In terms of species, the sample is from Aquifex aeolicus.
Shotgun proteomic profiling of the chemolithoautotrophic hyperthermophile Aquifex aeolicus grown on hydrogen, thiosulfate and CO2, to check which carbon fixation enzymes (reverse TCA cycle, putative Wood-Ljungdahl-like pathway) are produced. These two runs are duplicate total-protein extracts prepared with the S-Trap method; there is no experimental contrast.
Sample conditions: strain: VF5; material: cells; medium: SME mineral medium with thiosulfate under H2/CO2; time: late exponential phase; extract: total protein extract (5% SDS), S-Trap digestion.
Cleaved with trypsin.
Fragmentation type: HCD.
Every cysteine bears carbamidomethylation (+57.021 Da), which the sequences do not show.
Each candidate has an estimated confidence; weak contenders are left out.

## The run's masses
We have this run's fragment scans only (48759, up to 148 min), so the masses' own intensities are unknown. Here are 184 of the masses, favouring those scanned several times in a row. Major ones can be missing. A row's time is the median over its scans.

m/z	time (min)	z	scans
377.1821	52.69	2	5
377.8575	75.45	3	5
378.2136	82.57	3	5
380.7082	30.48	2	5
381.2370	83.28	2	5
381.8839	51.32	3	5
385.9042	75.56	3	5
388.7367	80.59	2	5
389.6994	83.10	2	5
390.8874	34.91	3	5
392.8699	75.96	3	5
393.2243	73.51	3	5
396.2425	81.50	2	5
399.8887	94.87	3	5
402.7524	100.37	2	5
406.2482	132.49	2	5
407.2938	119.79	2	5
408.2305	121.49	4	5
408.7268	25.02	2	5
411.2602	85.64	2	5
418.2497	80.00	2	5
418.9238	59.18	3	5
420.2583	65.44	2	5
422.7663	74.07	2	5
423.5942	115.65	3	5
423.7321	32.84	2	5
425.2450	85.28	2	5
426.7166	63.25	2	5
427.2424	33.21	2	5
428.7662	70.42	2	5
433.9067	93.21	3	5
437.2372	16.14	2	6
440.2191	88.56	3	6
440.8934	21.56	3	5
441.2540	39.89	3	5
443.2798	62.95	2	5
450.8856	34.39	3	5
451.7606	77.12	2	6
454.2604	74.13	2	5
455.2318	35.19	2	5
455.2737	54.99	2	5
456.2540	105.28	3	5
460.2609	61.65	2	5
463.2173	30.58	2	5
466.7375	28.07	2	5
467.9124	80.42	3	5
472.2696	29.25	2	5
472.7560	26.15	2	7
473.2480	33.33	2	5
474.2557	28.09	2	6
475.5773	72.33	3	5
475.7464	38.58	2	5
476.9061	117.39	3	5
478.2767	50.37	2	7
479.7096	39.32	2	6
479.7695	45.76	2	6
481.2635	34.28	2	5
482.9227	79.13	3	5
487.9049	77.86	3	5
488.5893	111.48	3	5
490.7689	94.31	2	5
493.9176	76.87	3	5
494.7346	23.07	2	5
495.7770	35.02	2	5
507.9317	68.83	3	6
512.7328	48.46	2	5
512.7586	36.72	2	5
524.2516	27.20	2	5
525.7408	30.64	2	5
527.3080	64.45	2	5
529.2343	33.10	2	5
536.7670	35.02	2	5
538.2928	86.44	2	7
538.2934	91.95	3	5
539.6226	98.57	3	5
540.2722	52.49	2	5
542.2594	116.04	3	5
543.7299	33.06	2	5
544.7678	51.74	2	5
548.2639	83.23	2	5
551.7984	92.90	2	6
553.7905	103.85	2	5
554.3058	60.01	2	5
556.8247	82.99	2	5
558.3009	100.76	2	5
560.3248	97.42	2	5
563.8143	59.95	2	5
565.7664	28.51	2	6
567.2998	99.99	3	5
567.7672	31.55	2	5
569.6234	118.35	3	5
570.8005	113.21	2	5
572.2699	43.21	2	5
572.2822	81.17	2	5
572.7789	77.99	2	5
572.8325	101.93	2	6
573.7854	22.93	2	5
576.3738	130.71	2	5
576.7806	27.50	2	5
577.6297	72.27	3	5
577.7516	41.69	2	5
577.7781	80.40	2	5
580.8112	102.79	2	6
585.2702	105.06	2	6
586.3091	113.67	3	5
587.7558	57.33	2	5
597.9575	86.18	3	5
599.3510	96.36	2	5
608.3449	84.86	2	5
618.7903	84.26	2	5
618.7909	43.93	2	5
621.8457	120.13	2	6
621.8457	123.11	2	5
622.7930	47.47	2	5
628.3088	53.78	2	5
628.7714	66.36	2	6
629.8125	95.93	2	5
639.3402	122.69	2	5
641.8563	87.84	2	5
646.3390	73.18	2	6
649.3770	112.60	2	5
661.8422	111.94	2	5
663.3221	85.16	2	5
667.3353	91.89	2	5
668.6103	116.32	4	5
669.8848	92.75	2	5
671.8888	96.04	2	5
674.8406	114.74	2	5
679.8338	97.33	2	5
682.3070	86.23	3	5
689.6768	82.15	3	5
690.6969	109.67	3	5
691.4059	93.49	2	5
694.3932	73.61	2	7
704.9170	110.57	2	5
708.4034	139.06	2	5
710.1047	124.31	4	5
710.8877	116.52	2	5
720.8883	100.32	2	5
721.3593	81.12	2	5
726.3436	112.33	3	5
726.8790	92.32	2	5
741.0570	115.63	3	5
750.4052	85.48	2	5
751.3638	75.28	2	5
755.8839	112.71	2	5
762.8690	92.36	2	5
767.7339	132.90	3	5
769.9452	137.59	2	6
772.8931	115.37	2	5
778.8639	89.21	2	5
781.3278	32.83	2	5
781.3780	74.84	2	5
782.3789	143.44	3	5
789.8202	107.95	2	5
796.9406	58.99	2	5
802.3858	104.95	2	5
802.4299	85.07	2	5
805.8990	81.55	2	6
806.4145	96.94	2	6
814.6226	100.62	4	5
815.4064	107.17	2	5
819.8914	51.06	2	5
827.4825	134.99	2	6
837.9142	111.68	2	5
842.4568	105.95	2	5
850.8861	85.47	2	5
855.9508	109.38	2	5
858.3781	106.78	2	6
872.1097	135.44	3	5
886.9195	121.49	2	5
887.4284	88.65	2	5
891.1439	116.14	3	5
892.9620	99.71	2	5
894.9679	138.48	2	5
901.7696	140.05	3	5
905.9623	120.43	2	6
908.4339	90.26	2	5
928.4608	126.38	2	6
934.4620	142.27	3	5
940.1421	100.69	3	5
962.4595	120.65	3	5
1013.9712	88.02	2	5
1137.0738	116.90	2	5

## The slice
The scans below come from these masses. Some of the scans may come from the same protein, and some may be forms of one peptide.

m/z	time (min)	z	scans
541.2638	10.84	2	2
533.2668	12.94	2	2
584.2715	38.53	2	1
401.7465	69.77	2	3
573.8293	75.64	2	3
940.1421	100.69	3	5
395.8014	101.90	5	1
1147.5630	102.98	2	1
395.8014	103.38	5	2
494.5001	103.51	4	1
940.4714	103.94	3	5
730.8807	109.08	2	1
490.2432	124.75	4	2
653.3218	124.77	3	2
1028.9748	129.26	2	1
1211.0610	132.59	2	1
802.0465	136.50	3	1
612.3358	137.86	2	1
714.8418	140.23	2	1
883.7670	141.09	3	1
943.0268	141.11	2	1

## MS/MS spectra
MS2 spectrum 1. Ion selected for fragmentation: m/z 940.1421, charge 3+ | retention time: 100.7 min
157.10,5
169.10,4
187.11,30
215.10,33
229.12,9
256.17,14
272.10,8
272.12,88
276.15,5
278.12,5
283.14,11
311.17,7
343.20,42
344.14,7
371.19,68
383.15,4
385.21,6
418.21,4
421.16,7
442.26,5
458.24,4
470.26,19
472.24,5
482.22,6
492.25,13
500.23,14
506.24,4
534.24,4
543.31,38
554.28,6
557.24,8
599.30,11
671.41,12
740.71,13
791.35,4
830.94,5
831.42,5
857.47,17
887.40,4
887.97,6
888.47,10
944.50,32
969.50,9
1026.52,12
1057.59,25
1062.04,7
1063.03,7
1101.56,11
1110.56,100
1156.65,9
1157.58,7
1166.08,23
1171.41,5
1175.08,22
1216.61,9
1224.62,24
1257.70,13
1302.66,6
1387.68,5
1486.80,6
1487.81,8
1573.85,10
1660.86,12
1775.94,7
Potential peptides:
* DVGVVEPANYNSSTQTVISGEKPAVEK 0.99
Identified fragments: 157.10 (VG internal), 169.10 (PA internal), 187.11 (a2), 215.10 (b2), 229.12 (VE internal), 256.17 (VGV internal), 272.12 (b3), 276.15 (y2), 283.14 (PAN internal), 343.20 (a4), 371.19 (b4), 385.21 (GVVE internal), 442.26 (a5), 470.26 (b5), 543.31 (y5), 599.30 (b6), 671.41 (y6), 830.94 (y16²⁺), 857.47 (y8), 887.97 (y17²⁺), 888.47 (y17²⁺ isotope), 944.50 (y9), 969.50 (y18²⁺), 1026.52 (y19²⁺), 1057.59 (y10), 1062.04 (y20²⁺), 1101.56 (y21-H2O²⁺), 1110.56 (y21²⁺), 1156.65 (y11), 1166.08 (y22-H2O²⁺), 1175.08 (y22²⁺), 1224.62 (y23²⁺), 1257.70 (y12), 1302.66 (y25²⁺), 1486.80 (y14), 1487.81 (y14 isotope), 1573.85 (y15), 1660.86 (y16)

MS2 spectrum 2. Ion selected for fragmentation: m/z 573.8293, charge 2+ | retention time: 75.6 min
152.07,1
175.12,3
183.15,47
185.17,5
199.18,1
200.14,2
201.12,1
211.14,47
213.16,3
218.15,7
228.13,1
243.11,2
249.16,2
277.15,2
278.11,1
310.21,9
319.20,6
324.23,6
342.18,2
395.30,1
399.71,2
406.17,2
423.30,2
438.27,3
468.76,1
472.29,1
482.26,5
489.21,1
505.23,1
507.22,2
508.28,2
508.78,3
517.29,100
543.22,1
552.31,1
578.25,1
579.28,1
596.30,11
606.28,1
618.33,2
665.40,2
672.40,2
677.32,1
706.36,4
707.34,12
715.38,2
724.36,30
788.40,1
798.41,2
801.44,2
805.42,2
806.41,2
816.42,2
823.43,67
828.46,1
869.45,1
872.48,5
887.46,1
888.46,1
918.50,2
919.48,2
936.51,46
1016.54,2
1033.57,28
Potential peptides:
* IPLVQNYTAK 0.99
Identified fragments: 183.15 (a2), 185.17 (LV-CO internal), 200.14 (y2-H2O), 201.12 (y2-NH3), 211.14 (b2), 213.16 (LV internal), 218.15 (y2), 228.13 (VQ internal), 243.11 (QN internal), 278.11 (NY internal), 310.21 (PLV internal), 319.20 (y3), 324.23 (b3), 342.18 (VQN internal), 395.30 (a4), 406.17 (QNY internal), 423.30 (b4), 438.27 (PLVQ internal), 468.76 (y8²⁺), 482.26 (y4), 507.22 (QNYT internal), 508.28 (y9-H2O²⁺), 508.78 (y9-NH3²⁺), 517.29 (y9²⁺), 552.31 (PLVQN internal), 579.28 (y5-NH3), 596.30 (y5), 665.40 (b6), 706.36 (y6-H2O), 707.34 (y6-NH3), 715.38 (PLVQNY internal), 724.36 (y6), 805.42 (y7-H2O), 806.41 (y7-NH3), 823.43 (y7), 828.46 (b7), 918.50 (y8-H2O), 919.48 (y8-NH3), 936.51 (y8), 1016.54 (y9-NH3), 1033.57 (y9)

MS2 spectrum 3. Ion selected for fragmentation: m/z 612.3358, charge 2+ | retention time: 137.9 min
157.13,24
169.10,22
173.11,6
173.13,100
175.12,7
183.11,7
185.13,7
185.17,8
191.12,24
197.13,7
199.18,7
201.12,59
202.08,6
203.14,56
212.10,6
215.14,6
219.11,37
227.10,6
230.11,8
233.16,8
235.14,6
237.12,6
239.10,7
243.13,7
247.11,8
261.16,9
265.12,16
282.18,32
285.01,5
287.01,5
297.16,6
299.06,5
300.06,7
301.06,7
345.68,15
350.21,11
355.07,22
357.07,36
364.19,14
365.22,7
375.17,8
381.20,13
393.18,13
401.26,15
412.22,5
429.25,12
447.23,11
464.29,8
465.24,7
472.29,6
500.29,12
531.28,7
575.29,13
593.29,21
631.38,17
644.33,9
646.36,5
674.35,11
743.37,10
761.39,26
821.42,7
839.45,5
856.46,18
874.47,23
Potential peptides:
* TVYTQPALFAI 0.99
Identified fragments: 169.10 (PA internal), 173.13 (a2), 183.11 (b2-H2O), 185.13 (y2-H2O), 191.12 (FA-CO internal), 201.12 (b2), 203.14 (y2), 212.10 (TQ-H2O internal), 219.11 (FA internal), 230.11 (TQ internal), 233.16 (LF-CO internal), 237.12 (YT-CO internal), 247.11 (YT-H2O internal), 261.16 (LF internal), 265.12 (YT internal), 282.18 (PAL internal), 297.16 (QPA internal), 350.21 (y3), 364.19 (b3), 375.17 (YTQ-H2O internal), 393.18 (YTQ internal), 429.25 (PALF internal), 447.23 (b4-H2O), 465.24 (b4), 500.29 (PALFA internal), 575.29 (b5-H2O), 593.29 (b5), 631.38 (y6), 743.37 (b7-H2O), 761.39 (b7), 856.46 (b8-H2O), 874.47 (b8)

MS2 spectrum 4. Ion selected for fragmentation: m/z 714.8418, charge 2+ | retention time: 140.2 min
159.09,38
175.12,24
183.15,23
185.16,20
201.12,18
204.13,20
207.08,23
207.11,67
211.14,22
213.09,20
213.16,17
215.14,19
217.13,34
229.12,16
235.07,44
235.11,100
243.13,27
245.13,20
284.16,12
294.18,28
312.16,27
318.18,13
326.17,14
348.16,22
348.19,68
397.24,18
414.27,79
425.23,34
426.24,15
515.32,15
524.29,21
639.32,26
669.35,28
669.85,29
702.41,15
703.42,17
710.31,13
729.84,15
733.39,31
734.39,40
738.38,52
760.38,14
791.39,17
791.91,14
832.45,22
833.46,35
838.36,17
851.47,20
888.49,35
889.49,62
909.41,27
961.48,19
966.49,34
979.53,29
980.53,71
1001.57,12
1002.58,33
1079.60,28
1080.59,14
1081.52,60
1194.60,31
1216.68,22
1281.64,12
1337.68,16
Potential peptides:
* M(+15.99)SLDDIVDVMFK 0.99
Identified fragments: 207.08 (a2), 235.07 (b2), 284.16 (b3-CH4SO), 294.18 (y2), 348.16 (b3), 425.23 (y3), 426.24 (y7²⁺), 524.29 (y4), 639.32 (y5), 738.38 (y6), 833.46 (y7-H2O), 851.47 (y7), 966.49 (y8), 1081.52 (y9), 1194.60 (y10), 1281.64 (y11)
Probably mixed in: LPDVIWIVDTVR, charge 2, m/z 713.41; its peaks: 175.12 (y1), 211.14 (b2), 326.17 (b3), 702.41 (y6), 888.49 (y7), 1001.57 (y8)

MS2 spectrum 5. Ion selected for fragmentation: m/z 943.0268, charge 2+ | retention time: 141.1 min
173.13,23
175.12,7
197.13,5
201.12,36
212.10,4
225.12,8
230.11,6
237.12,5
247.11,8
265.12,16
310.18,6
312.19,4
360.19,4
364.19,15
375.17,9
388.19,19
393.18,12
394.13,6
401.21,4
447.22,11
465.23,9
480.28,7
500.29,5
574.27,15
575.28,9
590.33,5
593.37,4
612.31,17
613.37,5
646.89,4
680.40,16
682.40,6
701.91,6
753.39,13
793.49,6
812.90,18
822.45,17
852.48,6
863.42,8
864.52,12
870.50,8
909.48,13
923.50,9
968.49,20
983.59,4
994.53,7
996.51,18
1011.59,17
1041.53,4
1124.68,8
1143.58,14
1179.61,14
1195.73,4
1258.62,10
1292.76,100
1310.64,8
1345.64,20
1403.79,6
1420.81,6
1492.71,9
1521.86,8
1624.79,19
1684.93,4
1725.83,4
Against scan 3, this peptide measures about 661.38 Da heavier. Shared peaks include that scan's b2, b3 and b4. Moved by the same mass: scan 3's y2 to 864.52 (y8 here), y3 to 1011.59 (y9 here), y6 to 1292.76 (y12 here).
Potential peptides:
* TVYTQPALFAISLGIYK 0.99
Identified fragments: 173.13 (a2), 201.12 (b2), 212.10 (TQ-H2O internal), 230.11 (TQ internal), 237.12 (YT-CO internal), 247.11 (YT-H2O internal), 265.12 (YT internal), 310.18 (y2), 364.19 (b3), 375.17 (YTQ-H2O internal), 393.18 (YTQ internal), 447.22 (b4-H2O), 465.23 (b4), 480.28 (y4), 500.29 (PALFA internal), 593.37 (y5), 613.37 (PALFAI internal), 646.89 (y12²⁺), 680.40 (y6), 701.91 (y13-H2O²⁺), 793.49 (y7), 864.52 (y8), 1011.59 (y9), 1124.68 (y10), 1292.76 (y12), 1403.79 (y13-NH3), 1521.86 (y14), 1684.93 (y15)

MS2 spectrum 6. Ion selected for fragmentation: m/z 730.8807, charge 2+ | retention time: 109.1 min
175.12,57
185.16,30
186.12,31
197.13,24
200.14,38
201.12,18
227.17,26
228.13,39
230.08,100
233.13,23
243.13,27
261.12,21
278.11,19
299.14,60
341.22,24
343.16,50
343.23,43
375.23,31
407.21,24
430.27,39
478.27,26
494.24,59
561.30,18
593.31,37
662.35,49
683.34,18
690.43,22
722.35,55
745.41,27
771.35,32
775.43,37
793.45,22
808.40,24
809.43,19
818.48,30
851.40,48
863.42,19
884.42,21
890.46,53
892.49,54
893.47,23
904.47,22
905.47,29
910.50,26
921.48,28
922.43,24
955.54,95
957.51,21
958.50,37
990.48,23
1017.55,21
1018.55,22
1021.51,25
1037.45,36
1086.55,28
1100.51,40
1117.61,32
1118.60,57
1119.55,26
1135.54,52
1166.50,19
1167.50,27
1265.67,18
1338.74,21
Potential peptides:
* NN(+0.98)LYHQIFSPVK 0.50
* N(+0.98)NLYHQIFSPVK 0.50
Identified fragments (top candidate): 230.08 (b2), 343.16 (b3), 343.23 (y3), 430.27 (y4), 478.27 (y8²⁺), 690.43 (y6), 722.35 (precursor-NH3²⁺), 771.35 (b6), 818.48 (y7), 884.42 (b7), 955.54 (y8), 1100.51 (b9-H2O), 1118.60 (y9)

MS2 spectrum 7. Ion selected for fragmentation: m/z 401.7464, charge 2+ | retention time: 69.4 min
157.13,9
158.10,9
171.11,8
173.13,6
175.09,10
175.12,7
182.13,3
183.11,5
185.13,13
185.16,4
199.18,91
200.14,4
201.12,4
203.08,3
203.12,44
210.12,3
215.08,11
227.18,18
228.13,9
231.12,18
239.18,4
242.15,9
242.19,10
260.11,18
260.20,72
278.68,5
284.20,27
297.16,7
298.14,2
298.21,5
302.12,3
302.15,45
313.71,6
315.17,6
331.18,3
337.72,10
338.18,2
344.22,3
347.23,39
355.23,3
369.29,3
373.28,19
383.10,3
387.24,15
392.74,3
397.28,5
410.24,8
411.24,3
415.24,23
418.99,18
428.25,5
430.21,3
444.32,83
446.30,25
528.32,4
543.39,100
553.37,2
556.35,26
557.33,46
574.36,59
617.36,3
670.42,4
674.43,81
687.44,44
Potential peptides:
* GAMVAILK 0.99
Identified fragments: 242.19 (y2-H2O), 260.11 (b3), 260.20 (y2), 284.20 (VAI internal), 298.21 (AIL internal), 302.15 (AMV internal), 337.72 (y6²⁺), 373.28 (y3), 392.74 (precursor-H2O²⁺), 397.28 (VAIL internal), 415.24 (MVAI internal), 430.21 (b5), 444.32 (y4), 543.39 (y5), 674.43 (y6)
Probably mixed in: LLQVSLK, charge 2, m/z 400.77; its peaks: 227.18 (b2), 347.23 (y3), 355.23 (b3), 446.30 (y4), 574.36 (y5), 687.44 (y6)

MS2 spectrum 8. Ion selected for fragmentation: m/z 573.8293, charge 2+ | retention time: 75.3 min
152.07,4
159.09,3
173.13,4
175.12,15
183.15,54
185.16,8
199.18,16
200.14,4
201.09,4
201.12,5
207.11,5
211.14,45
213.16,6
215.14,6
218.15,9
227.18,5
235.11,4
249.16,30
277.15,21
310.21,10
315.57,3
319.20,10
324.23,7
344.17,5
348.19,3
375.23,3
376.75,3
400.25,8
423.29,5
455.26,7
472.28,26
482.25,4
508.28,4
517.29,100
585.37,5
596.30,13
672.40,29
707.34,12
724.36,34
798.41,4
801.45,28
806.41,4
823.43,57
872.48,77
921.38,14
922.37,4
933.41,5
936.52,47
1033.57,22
Same precursor as scan 2 and at about the same time. Shared peaks include scan 2's y3, y4, y5, y6, y7, y8, y9 and y9²⁺.
Potential peptides:
* IPLVQNYTAK 0.99
Identified fragments: 183.15 (a2), 185.16 (LV-CO internal), 200.14 (y2-H2O), 201.12 (y2-NH3), 211.14 (b2), 213.16 (LV internal), 218.15 (y2), 310.21 (PLV internal), 319.20 (y3), 324.23 (b3), 423.29 (b4), 455.26 (LVQN internal), 482.25 (y4), 508.28 (y9-H2O²⁺), 517.29 (y9²⁺), 596.30 (y5), 707.34 (y6-NH3), 724.36 (y6), 806.41 (y7-NH3), 823.43 (y7), 936.52 (y8), 1033.57 (y9)
Probably mixed in: LYAESIPVTR, charge 2, m/z 574.82; its peaks: 175.12 (y1), 277.15 (b2), 348.19 (b3), 375.23 (y3), 472.28 (y4), 585.37 (y5), 672.40 (y6), 801.45 (y7), 872.48 (y8)

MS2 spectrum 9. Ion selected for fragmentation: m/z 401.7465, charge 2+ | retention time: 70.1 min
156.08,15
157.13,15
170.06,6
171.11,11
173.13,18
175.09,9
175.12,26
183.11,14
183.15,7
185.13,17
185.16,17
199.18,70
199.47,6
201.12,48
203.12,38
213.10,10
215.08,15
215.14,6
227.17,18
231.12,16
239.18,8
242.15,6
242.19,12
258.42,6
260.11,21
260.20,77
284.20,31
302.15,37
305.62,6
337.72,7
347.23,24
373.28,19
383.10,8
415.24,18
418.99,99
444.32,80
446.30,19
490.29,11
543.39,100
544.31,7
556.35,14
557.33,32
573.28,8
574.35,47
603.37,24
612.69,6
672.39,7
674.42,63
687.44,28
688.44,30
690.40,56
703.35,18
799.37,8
Same precursor as scan 7. Recurring here: that scan's b3, y2, y3, y4, y5, y6 and y6²⁺.
Potential peptides:
* GAMVAILK 0.99
Identified fragments: 242.19 (y2-H2O), 260.11 (b3), 260.20 (y2), 284.20 (VAI internal), 302.15 (AMV internal), 337.72 (y6²⁺), 373.28 (y3), 415.24 (MVAI internal), 444.32 (y4), 543.39 (y5), 674.42 (y6)
Probably mixed in: LLQVSLK, charge 2, m/z 400.77; its peaks: 227.17 (b2), 347.23 (y3), 446.30 (y4), 574.35 (y5), 687.44 (y6)

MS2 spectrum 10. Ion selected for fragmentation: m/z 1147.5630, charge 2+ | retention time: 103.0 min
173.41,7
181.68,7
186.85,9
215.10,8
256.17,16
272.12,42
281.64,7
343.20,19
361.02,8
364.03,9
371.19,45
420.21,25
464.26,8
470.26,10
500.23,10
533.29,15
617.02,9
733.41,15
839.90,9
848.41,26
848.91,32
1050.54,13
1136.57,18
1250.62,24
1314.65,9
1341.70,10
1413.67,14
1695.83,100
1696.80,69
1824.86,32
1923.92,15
Compared with scan 1, the neutral mass is about 524.29 Da lighter. The peaks in common include scan 1's b2, b3, b4 and b5. Moved by the same mass, divided by the ion's charge: that scan's y9 to 420.21 (y4 here), y10 to 533.29 (y5 here), y12 to 733.41 (y7 here), y16 to 1136.57 (y11 here), y21²⁺ to 848.41 (y16²⁺ here).
Potential peptides:
* DVGVVEPANYNSSTQTVISGEK 0.99
Identified fragments: 215.10 (b2), 256.17 (VGV internal), 272.12 (b3), 343.20 (a4), 371.19 (b4), 420.21 (y4), 470.26 (b5), 533.29 (y5), 733.41 (y7), 839.90 (y16-NH3²⁺), 848.41 (y16²⁺), 848.91 (y16²⁺ isotope), 1136.57 (y11), 1250.62 (y12), 1413.67 (y13), 1695.83 (y16), 1824.86 (y17), 1923.92 (y18)

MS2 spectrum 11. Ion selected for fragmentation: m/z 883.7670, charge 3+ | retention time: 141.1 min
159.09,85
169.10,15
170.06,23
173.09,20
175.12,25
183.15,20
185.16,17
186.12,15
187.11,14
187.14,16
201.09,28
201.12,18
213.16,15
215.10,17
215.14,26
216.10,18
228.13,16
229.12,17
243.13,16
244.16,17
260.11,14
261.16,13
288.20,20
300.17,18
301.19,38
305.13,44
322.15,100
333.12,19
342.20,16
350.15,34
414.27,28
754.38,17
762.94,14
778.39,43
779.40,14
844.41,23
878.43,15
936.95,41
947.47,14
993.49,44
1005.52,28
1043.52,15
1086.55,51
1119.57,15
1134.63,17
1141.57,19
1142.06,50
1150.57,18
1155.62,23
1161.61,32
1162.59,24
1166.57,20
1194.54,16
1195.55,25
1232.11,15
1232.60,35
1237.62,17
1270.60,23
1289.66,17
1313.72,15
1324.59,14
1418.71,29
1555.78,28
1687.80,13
Potential peptides:
* WYQSVIWMHEQGVDTFVEIGPK 0.99
Identified fragments: 159.09 (imm W), 169.10 (SV-H2O internal), 185.16 (VI-CO internal), 187.11 (SV internal), 201.12 (VE-CO internal), 213.16 (VI internal), 215.10 (VD internal), 215.14 (EI-CO internal), 216.10 (QS internal), 229.12 (VE internal), 243.13 (EI internal), 244.16 (y2), 300.17 (IW internal), 301.19 (y3), 322.15 (a2), 342.20 (VEI internal), 350.15 (b2), 414.27 (y4), 778.39 (y14²⁺), 936.95 (y16²⁺), 993.49 (y17²⁺), 1005.52 (y9), 1086.55 (y19²⁺), 1141.57 (y20-H2O²⁺), 1142.06 (y20-NH3²⁺), 1150.57 (y20²⁺), 1161.61 (y11), 1194.54 (b20-H2O²⁺), 1232.11 (y21²⁺), 1232.60 (y21²⁺ isotope), 1289.66 (y12), 1418.71 (y13), 1555.78 (y14)

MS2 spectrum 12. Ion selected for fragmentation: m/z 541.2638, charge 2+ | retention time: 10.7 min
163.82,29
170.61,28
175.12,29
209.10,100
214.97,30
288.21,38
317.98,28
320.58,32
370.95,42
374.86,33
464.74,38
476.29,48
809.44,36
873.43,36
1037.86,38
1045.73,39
Potential peptides:
* AHTM(+15.99)AHEIR 0.90
Identified fragments: 175.12 (y1), 209.10 (b2), 288.21 (y2), 873.43 (y7)

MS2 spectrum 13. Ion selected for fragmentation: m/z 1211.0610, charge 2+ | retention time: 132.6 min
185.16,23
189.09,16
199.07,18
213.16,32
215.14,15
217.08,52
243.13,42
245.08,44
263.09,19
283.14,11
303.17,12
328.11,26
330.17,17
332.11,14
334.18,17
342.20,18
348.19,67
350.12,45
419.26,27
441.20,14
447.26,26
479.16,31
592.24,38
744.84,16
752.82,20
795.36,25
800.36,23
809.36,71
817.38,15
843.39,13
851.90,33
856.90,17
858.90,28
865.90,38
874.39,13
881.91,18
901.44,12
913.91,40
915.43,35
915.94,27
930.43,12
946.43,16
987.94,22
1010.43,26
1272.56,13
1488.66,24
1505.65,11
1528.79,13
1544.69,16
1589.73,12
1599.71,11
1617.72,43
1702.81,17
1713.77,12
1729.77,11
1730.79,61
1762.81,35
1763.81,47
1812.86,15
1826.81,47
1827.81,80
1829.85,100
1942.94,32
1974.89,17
Potential peptides:
* LAYVFPGQGSQYVGM(+15.99)GYEFYK isolated at M+1 0.25
* LAYVFPGQ(+0.98)GSQYVGM(+15.99)GYEFYK 0.20
Identified fragments (top candidate): 348.19 (b3), 419.26 (a4), 447.26 (b4), 881.91 (y16-CH4SO²⁺), 913.91 (y16²⁺), 946.43 (y8-CH4SO), 1010.43 (y8), 1272.56 (y10), 1544.69 (y13), 1729.77 (y15), 1762.81 (y16-CH4SO), 1763.81 (y16-CH4SO isotope), 1826.81 (y16), 1827.81 (y16 isotope)

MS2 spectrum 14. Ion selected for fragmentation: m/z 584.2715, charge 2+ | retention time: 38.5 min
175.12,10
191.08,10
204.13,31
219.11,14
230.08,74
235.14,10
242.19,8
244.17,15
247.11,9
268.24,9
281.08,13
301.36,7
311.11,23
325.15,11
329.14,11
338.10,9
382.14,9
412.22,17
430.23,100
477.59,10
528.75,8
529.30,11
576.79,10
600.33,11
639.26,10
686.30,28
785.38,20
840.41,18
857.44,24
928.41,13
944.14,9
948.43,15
Potential peptides:
* YM(+15.99)QEAVPEGK 0.99
Identified fragments: 204.13 (y2), 247.11 (b2-CH4SO), 311.11 (b2), 329.14 (QEA internal), 412.22 (y4-H2O), 430.23 (y4), 529.30 (y5), 600.33 (y6), 840.41 (y8-NH3), 857.44 (y8)

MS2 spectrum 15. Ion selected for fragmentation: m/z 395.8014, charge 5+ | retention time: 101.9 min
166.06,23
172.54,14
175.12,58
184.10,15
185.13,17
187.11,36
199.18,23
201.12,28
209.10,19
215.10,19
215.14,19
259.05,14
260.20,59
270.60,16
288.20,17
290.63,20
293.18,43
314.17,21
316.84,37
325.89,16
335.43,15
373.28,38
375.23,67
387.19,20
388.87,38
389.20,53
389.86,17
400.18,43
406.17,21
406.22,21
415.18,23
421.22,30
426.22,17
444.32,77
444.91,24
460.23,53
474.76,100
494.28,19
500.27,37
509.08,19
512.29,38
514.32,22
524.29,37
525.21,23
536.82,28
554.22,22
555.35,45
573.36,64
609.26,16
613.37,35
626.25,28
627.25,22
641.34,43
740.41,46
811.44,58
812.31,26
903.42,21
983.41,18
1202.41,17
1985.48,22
Potential peptides:
* QFHETADVVHAVEHSLR 0.99
Identified fragments: 175.12 (y1), 288.20 (y2), 314.17 (DVV internal), 316.84 (y8³⁺), 375.23 (y3), 387.19 (TADV internal), 406.17 (b7-H2O²⁺), 406.22 (y7²⁺), 415.18 (b7²⁺), 421.22 (y11³⁺), 444.91 (y12³⁺), 474.76 (y8²⁺), 494.28 (y4-H2O), 512.29 (y4), 524.29 (y9²⁺), 525.21 (b4-NH3), 626.25 (b5-NH3), 641.34 (y5), 740.41 (y6), 811.44 (y7), 812.31 (b7-NH3)

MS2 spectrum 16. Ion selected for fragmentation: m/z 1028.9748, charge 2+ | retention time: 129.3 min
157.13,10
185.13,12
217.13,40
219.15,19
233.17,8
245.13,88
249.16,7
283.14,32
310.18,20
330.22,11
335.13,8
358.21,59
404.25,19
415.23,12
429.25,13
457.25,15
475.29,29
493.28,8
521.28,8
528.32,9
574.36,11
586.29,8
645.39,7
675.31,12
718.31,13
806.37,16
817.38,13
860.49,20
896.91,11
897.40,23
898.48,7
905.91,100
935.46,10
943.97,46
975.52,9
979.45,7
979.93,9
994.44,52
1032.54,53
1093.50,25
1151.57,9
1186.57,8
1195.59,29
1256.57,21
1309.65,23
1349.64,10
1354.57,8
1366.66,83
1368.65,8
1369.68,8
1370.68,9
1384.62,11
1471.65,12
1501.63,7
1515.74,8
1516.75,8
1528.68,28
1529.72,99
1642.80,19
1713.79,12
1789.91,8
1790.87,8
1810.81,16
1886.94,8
Potential peptides:
* VFPGQGSQYVGMGYEFYK 0.99
Identified fragments: 219.15 (a2), 283.14 (PGQ internal), 310.18 (y2), 457.25 (y3), 806.37 (y6), 896.91 (y16-H2O²⁺), 897.40 (y16-NH3²⁺), 905.91 (y16²⁺), 979.45 (y17²⁺), 994.44 (y8), 1093.50 (y9), 1256.57 (y10), 1384.62 (y11), 1471.65 (b14), 1528.68 (y13), 1810.81 (y16)

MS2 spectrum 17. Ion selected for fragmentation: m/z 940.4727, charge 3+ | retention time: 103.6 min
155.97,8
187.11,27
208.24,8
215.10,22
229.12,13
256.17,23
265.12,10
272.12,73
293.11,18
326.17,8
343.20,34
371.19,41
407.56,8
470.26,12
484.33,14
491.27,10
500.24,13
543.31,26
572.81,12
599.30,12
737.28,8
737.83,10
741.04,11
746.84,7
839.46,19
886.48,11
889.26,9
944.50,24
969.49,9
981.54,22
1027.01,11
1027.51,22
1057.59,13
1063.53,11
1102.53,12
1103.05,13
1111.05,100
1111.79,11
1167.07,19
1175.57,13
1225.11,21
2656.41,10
Relative to scan 1, the neutral mass is about 0.99 Da heavier. The peaks in common include that scan's b3, b4, b5, b6, y5, y9, y10 and y18²⁺. Moved by the same mass, divided by the ion's charge: scan 1's y19²⁺ to 1027.01, y21²⁺ to 1111.05, y22²⁺ to 1175.57, y23²⁺ to 1225.11.
Potential peptides:
* DVGVVEPAN(+0.98)YNSSTQTVISGEKPAVEK 0.80
* DVGVVEPANYN(+0.98)SSTQTVISGEKPAVEK 0.05
Identified fragments (top candidate): 187.11 (a2), 215.10 (b2), 229.12 (VE internal), 256.17 (VGV internal), 272.12 (b3), 343.20 (a4), 371.19 (b4), 470.26 (b5), 543.31 (y5), 599.30 (b6), 839.46 (y8-H2O), 944.50 (y9), 969.49 (y18²⁺), 1027.01 (y19²⁺), 1027.51 (y19²⁺ isotope), 1057.59 (y10), 1102.53 (y21-NH3²⁺), 1111.05 (y21²⁺), 1167.07 (y22-NH3²⁺), 1175.57 (y22²⁺), 1225.11 (y23²⁺)

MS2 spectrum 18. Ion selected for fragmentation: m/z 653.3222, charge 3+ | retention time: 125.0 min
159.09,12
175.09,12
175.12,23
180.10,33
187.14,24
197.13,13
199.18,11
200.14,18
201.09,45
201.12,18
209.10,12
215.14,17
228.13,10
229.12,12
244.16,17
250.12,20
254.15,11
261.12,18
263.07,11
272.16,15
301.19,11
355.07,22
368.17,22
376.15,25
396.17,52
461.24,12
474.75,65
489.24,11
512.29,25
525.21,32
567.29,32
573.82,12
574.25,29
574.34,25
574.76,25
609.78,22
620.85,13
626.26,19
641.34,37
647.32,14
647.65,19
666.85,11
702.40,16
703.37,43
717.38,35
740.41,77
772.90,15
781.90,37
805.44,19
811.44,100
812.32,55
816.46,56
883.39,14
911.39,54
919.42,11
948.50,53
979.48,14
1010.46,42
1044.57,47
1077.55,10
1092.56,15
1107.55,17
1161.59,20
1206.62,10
Relative to scan 15, this peptide measures about 17.03 Da lighter. Shared peaks include that scan's y1, y4, y5, y6, y7 and y8²⁺.
Potential peptides:
* (-17.03)-QFHETADVVHAVEHSLR 0.99
Identified fragments: 175.12 (y1), 201.12 (SL internal), 209.10 (HA internal), 229.12 (VE internal), 368.17 (a3), 396.17 (b3), 474.75 (y8²⁺), 512.29 (y4), 525.21 (b4), 567.29 (y15³⁺), 573.82 (y10²⁺), 609.78 (b11²⁺), 626.26 (b5), 641.34 (y5), 647.32 (precursor-H2O³⁺), 647.65 (precursor-NH3³⁺), 666.85 (y12²⁺), 717.38 (y13²⁺), 740.41 (y6), 772.90 (y14-H2O²⁺), 781.90 (y14²⁺), 811.44 (y7), 812.32 (b7), 883.39 (a8), 911.39 (b8), 948.50 (y8), 979.48 (precursor²⁺), 1010.46 (b9)

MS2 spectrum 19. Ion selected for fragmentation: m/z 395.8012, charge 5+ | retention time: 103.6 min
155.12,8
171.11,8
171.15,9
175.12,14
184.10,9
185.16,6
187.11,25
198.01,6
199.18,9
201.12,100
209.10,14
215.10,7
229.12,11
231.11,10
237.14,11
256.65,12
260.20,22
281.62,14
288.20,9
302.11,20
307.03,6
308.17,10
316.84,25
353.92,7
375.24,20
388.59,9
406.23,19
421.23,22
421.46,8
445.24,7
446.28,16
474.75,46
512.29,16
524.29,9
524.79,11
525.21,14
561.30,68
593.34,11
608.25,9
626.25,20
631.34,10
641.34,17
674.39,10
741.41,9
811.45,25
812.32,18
The same precursor as scan 15, but 2 min later. Recurring here: scan 15's y4, y5, y7, y7²⁺, y8²⁺, y8³⁺, y9²⁺ and y11³⁺.
Potential peptides:
* QFHETADVVHAVEHSLR 0.99
Identified fragments: 175.12 (y1), 256.65 (y4²⁺), 288.20 (y2), 308.17 (VHA internal), 316.84 (y8³⁺), 375.24 (y3), 406.23 (y7²⁺), 421.23 (y11³⁺), 474.75 (y8²⁺), 512.29 (y4), 524.29 (y9²⁺), 524.79 (y9²⁺ isotope), 525.21 (b4-NH3), 626.25 (b5-NH3), 631.34 (y11²⁺), 641.34 (y5), 811.45 (y7), 812.32 (b7-NH3)

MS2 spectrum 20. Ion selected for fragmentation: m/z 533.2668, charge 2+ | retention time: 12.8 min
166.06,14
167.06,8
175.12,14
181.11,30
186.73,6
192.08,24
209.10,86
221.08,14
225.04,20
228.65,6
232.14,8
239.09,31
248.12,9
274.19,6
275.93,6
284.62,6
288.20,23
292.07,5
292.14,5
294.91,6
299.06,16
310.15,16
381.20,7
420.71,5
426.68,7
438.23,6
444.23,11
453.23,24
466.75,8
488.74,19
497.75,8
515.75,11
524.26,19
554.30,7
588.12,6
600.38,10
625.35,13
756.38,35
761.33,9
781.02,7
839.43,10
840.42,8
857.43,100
Compared with scan 12, the neutral mass is about 15.99 Da lighter. Recurring here: that scan's b2, y1 and y2. Shifted by that mass: scan 12's y7 to 857.43.
Potential peptides:
* AHTMAHEIR 0.99
Identified fragments: 175.12 (y1), 181.11 (a2), 209.10 (b2), 288.20 (y2), 292.14 (b3-H2O), 310.15 (b3), 488.74 (y8-H2O²⁺), 497.75 (y8²⁺), 524.26 (precursor-H2O²⁺), 554.30 (y4), 625.35 (y5), 756.38 (y6), 857.43 (y7)

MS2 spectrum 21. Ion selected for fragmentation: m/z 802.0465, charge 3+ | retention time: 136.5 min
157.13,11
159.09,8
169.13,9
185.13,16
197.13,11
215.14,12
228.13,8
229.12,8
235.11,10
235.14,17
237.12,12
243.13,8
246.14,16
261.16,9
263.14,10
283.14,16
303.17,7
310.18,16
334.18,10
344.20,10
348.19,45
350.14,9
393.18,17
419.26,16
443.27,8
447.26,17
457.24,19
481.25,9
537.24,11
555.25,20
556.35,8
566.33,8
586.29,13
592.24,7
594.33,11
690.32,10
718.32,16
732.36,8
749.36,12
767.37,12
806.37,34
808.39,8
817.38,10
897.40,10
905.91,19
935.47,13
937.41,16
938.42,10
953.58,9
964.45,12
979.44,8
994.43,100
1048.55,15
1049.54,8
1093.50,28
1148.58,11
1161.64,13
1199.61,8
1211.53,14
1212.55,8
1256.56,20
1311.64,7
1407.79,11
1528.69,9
Relative to scan 16, this peptide measures about 347.18 Da heavier. The peaks in common include scan 16's y3, y6, y8, y9, y10, y13, y16²⁺ and y17²⁺.
Potential peptides:
* LAYVFPGQGSQYVGMGYEFYK 0.99
Identified fragments: 157.13 (a2), 185.13 (b2), 235.11 (AY internal), 235.14 (YV-CO internal), 263.14 (YV internal), 283.14 (PGQ internal), 310.18 (y2), 334.18 (AYV internal), 344.20 (VFP internal), 348.19 (b3), 350.14 (GYE internal), 419.26 (a4), 447.26 (b4), 457.24 (y3), 481.25 (AYVF internal), 555.25 (PGQGSQ internal), 566.33 (a5), 586.29 (y4), 594.33 (b5), 749.36 (y5), 806.37 (y6), 897.40 (y16-NH3²⁺), 905.91 (y16²⁺), 937.41 (y7), 979.44 (y17²⁺), 994.43 (y8), 1093.50 (y9), 1148.58 (b11), 1256.56 (y10), 1311.64 (b12), 1528.69 (y13)

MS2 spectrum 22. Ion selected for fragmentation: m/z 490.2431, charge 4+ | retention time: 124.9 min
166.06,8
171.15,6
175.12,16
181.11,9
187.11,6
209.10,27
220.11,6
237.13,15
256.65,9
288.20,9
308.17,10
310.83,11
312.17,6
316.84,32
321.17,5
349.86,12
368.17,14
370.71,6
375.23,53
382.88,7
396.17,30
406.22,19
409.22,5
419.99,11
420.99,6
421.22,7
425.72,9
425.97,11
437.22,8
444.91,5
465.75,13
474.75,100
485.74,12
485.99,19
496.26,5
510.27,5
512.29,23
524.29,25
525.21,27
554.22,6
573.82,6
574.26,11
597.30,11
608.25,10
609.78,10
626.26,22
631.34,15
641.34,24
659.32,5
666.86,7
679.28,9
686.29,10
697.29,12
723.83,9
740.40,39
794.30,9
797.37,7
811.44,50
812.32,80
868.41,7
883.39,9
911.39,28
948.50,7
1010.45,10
The same neutral mass as scan 18, in a different charge state and at about the same time. Shared peaks include scan 18's y4, y5, y6, y7, y8, y8²⁺, y10²⁺ and y12²⁺.
Potential peptides:
* (-17.03)-QFHETADVVHAVEHSLR 0.99
Identified fragments: 175.12 (y1), 181.11 (HA-CO internal), 209.10 (HA internal), 237.13 (VH internal), 256.65 (y4²⁺), 288.20 (y2), 308.17 (VHA internal), 312.17 (y5-H2O²⁺), 316.84 (y8³⁺), 321.17 (y5²⁺), 349.86 (y9³⁺), 368.17 (a3), 370.71 (y6²⁺), 375.23 (y3), 382.88 (y10³⁺), 396.17 (b3), 406.22 (y7²⁺), 425.72 (y15⁴⁺), 425.97 (y15⁴⁺ isotope), 437.22 (HAVE internal), 444.91 (y12³⁺), 465.75 (y8-H2O²⁺), 474.75 (y8²⁺), 485.74 (precursor-H2O⁴⁺), 485.99 (precursor-NH3⁴⁺), 512.29 (y4), 524.29 (y9²⁺), 525.21 (b4), 573.82 (y10²⁺), 574.26 (b10²⁺), 608.25 (b5-H2O), 609.78 (b11²⁺), 626.26 (b5), 631.34 (y11²⁺), 641.34 (y5), 659.32 (b12²⁺), 666.86 (y12²⁺), 679.28 (b6-H2O), 697.29 (b6), 723.83 (b13²⁺), 740.40 (y6), 794.30 (b7-H2O), 811.44 (y7), 812.32 (b7), 883.39 (a8), 911.39 (b8), 948.50 (y8), 1010.45 (b9)

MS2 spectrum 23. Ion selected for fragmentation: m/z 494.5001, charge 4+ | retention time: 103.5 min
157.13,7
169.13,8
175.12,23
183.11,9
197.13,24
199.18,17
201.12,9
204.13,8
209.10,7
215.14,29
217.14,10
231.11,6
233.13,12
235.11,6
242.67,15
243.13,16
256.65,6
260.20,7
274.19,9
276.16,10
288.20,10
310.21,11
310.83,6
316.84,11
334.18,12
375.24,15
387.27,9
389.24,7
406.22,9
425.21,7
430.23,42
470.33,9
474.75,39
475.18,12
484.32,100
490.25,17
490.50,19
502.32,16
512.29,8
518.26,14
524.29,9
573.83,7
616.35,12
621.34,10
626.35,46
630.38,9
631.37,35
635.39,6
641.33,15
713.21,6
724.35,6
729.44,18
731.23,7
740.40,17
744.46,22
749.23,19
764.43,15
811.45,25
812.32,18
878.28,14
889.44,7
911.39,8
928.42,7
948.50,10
Same neutral mass as scan 15, at another charge, but 2 min later. Shared peaks include scan 15's y4, y5, y6, y7, y7²⁺, y8²⁺, y8³⁺ and y9²⁺.
Potential peptides:
* QFHETADVVHAVEHSLR 0.99
Identified fragments: 175.12 (y1), 256.65 (y4²⁺), 288.20 (y2), 316.84 (y8³⁺), 375.24 (y3), 406.22 (y7²⁺), 474.75 (y8²⁺), 490.25 (precursor-NH3⁴⁺), 490.50 (precursor-NH3⁴⁺ isotope), 512.29 (y4), 524.29 (y9²⁺), 573.83 (y10²⁺), 641.33 (y5), 740.40 (y6), 811.45 (y7), 812.32 (b7-NH3), 911.39 (b8-NH3), 928.42 (b8), 948.50 (y8)

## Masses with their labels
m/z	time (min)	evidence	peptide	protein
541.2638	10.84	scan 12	AHTM(+15.99)AHEIR	fabD
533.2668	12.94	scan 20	AHTMAHEIR	fabD
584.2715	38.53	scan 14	YM(+15.99)QEAVPEGK	fabD
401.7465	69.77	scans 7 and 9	GAMVAILK	fabD
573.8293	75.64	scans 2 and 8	IPLVQNYTAK	fabD
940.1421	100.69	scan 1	DVGVVEPANYNSSTQTVISGEKPAVEK	fabD
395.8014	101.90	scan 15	QFHETADVVHAVEHSLR	fabD
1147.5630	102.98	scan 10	DVGVVEPANYNSSTQTVISGEK	fabD
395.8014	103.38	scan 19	QFHETADVVHAVEHSLR	fabD
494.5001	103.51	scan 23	QFHETADVVHAVEHSLR	fabD
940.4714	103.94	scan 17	DVGVVEPAN(+0.98)YNSSTQTVISGEKPAVEK (site uncertain)	fabD
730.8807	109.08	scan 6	NN(+0.98)LYHQIFSPVK (site uncertain)	fabD
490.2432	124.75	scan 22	(-17.03)-QFHETADVVHAVEHSLR	fabD
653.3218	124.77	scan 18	(-17.03)-QFHETADVVHAVEHSLR	fabD
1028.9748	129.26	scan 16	VFPGQGSQYVGMGYEFYK	fabD
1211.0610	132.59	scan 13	LAYVFPGQGSQYVGM(+15.99)GYEFYK isolated at M+1 (only a guess)	fabD, if the peptide is right
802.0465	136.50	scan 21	LAYVFPGQGSQYVGMGYEFYK	fabD
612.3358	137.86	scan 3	TVYTQPALFAI	fabD
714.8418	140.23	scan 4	M(+15.99)SLDDIVDVMFK	fabD
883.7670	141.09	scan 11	WYQSVIWMHEQGVDTFVEIGPK	fabD
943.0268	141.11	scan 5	TVYTQPALFAISLGIYK	fabD

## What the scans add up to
- Scans 1, 2, 3, 4, 5, 6, 7, 8, 9, 10, 11, 12, 14, 15, 16, 17, 18, 19, 20, 21, 22 and 23: 14 peptides of Malonyl CoA-acyl carrier protein transacylase (fabD, O67041). These scans cover residues 17-66, 75-91, 136-153, 168-194 and 241-293 of its 326 residues. Scan 13 may belong here too.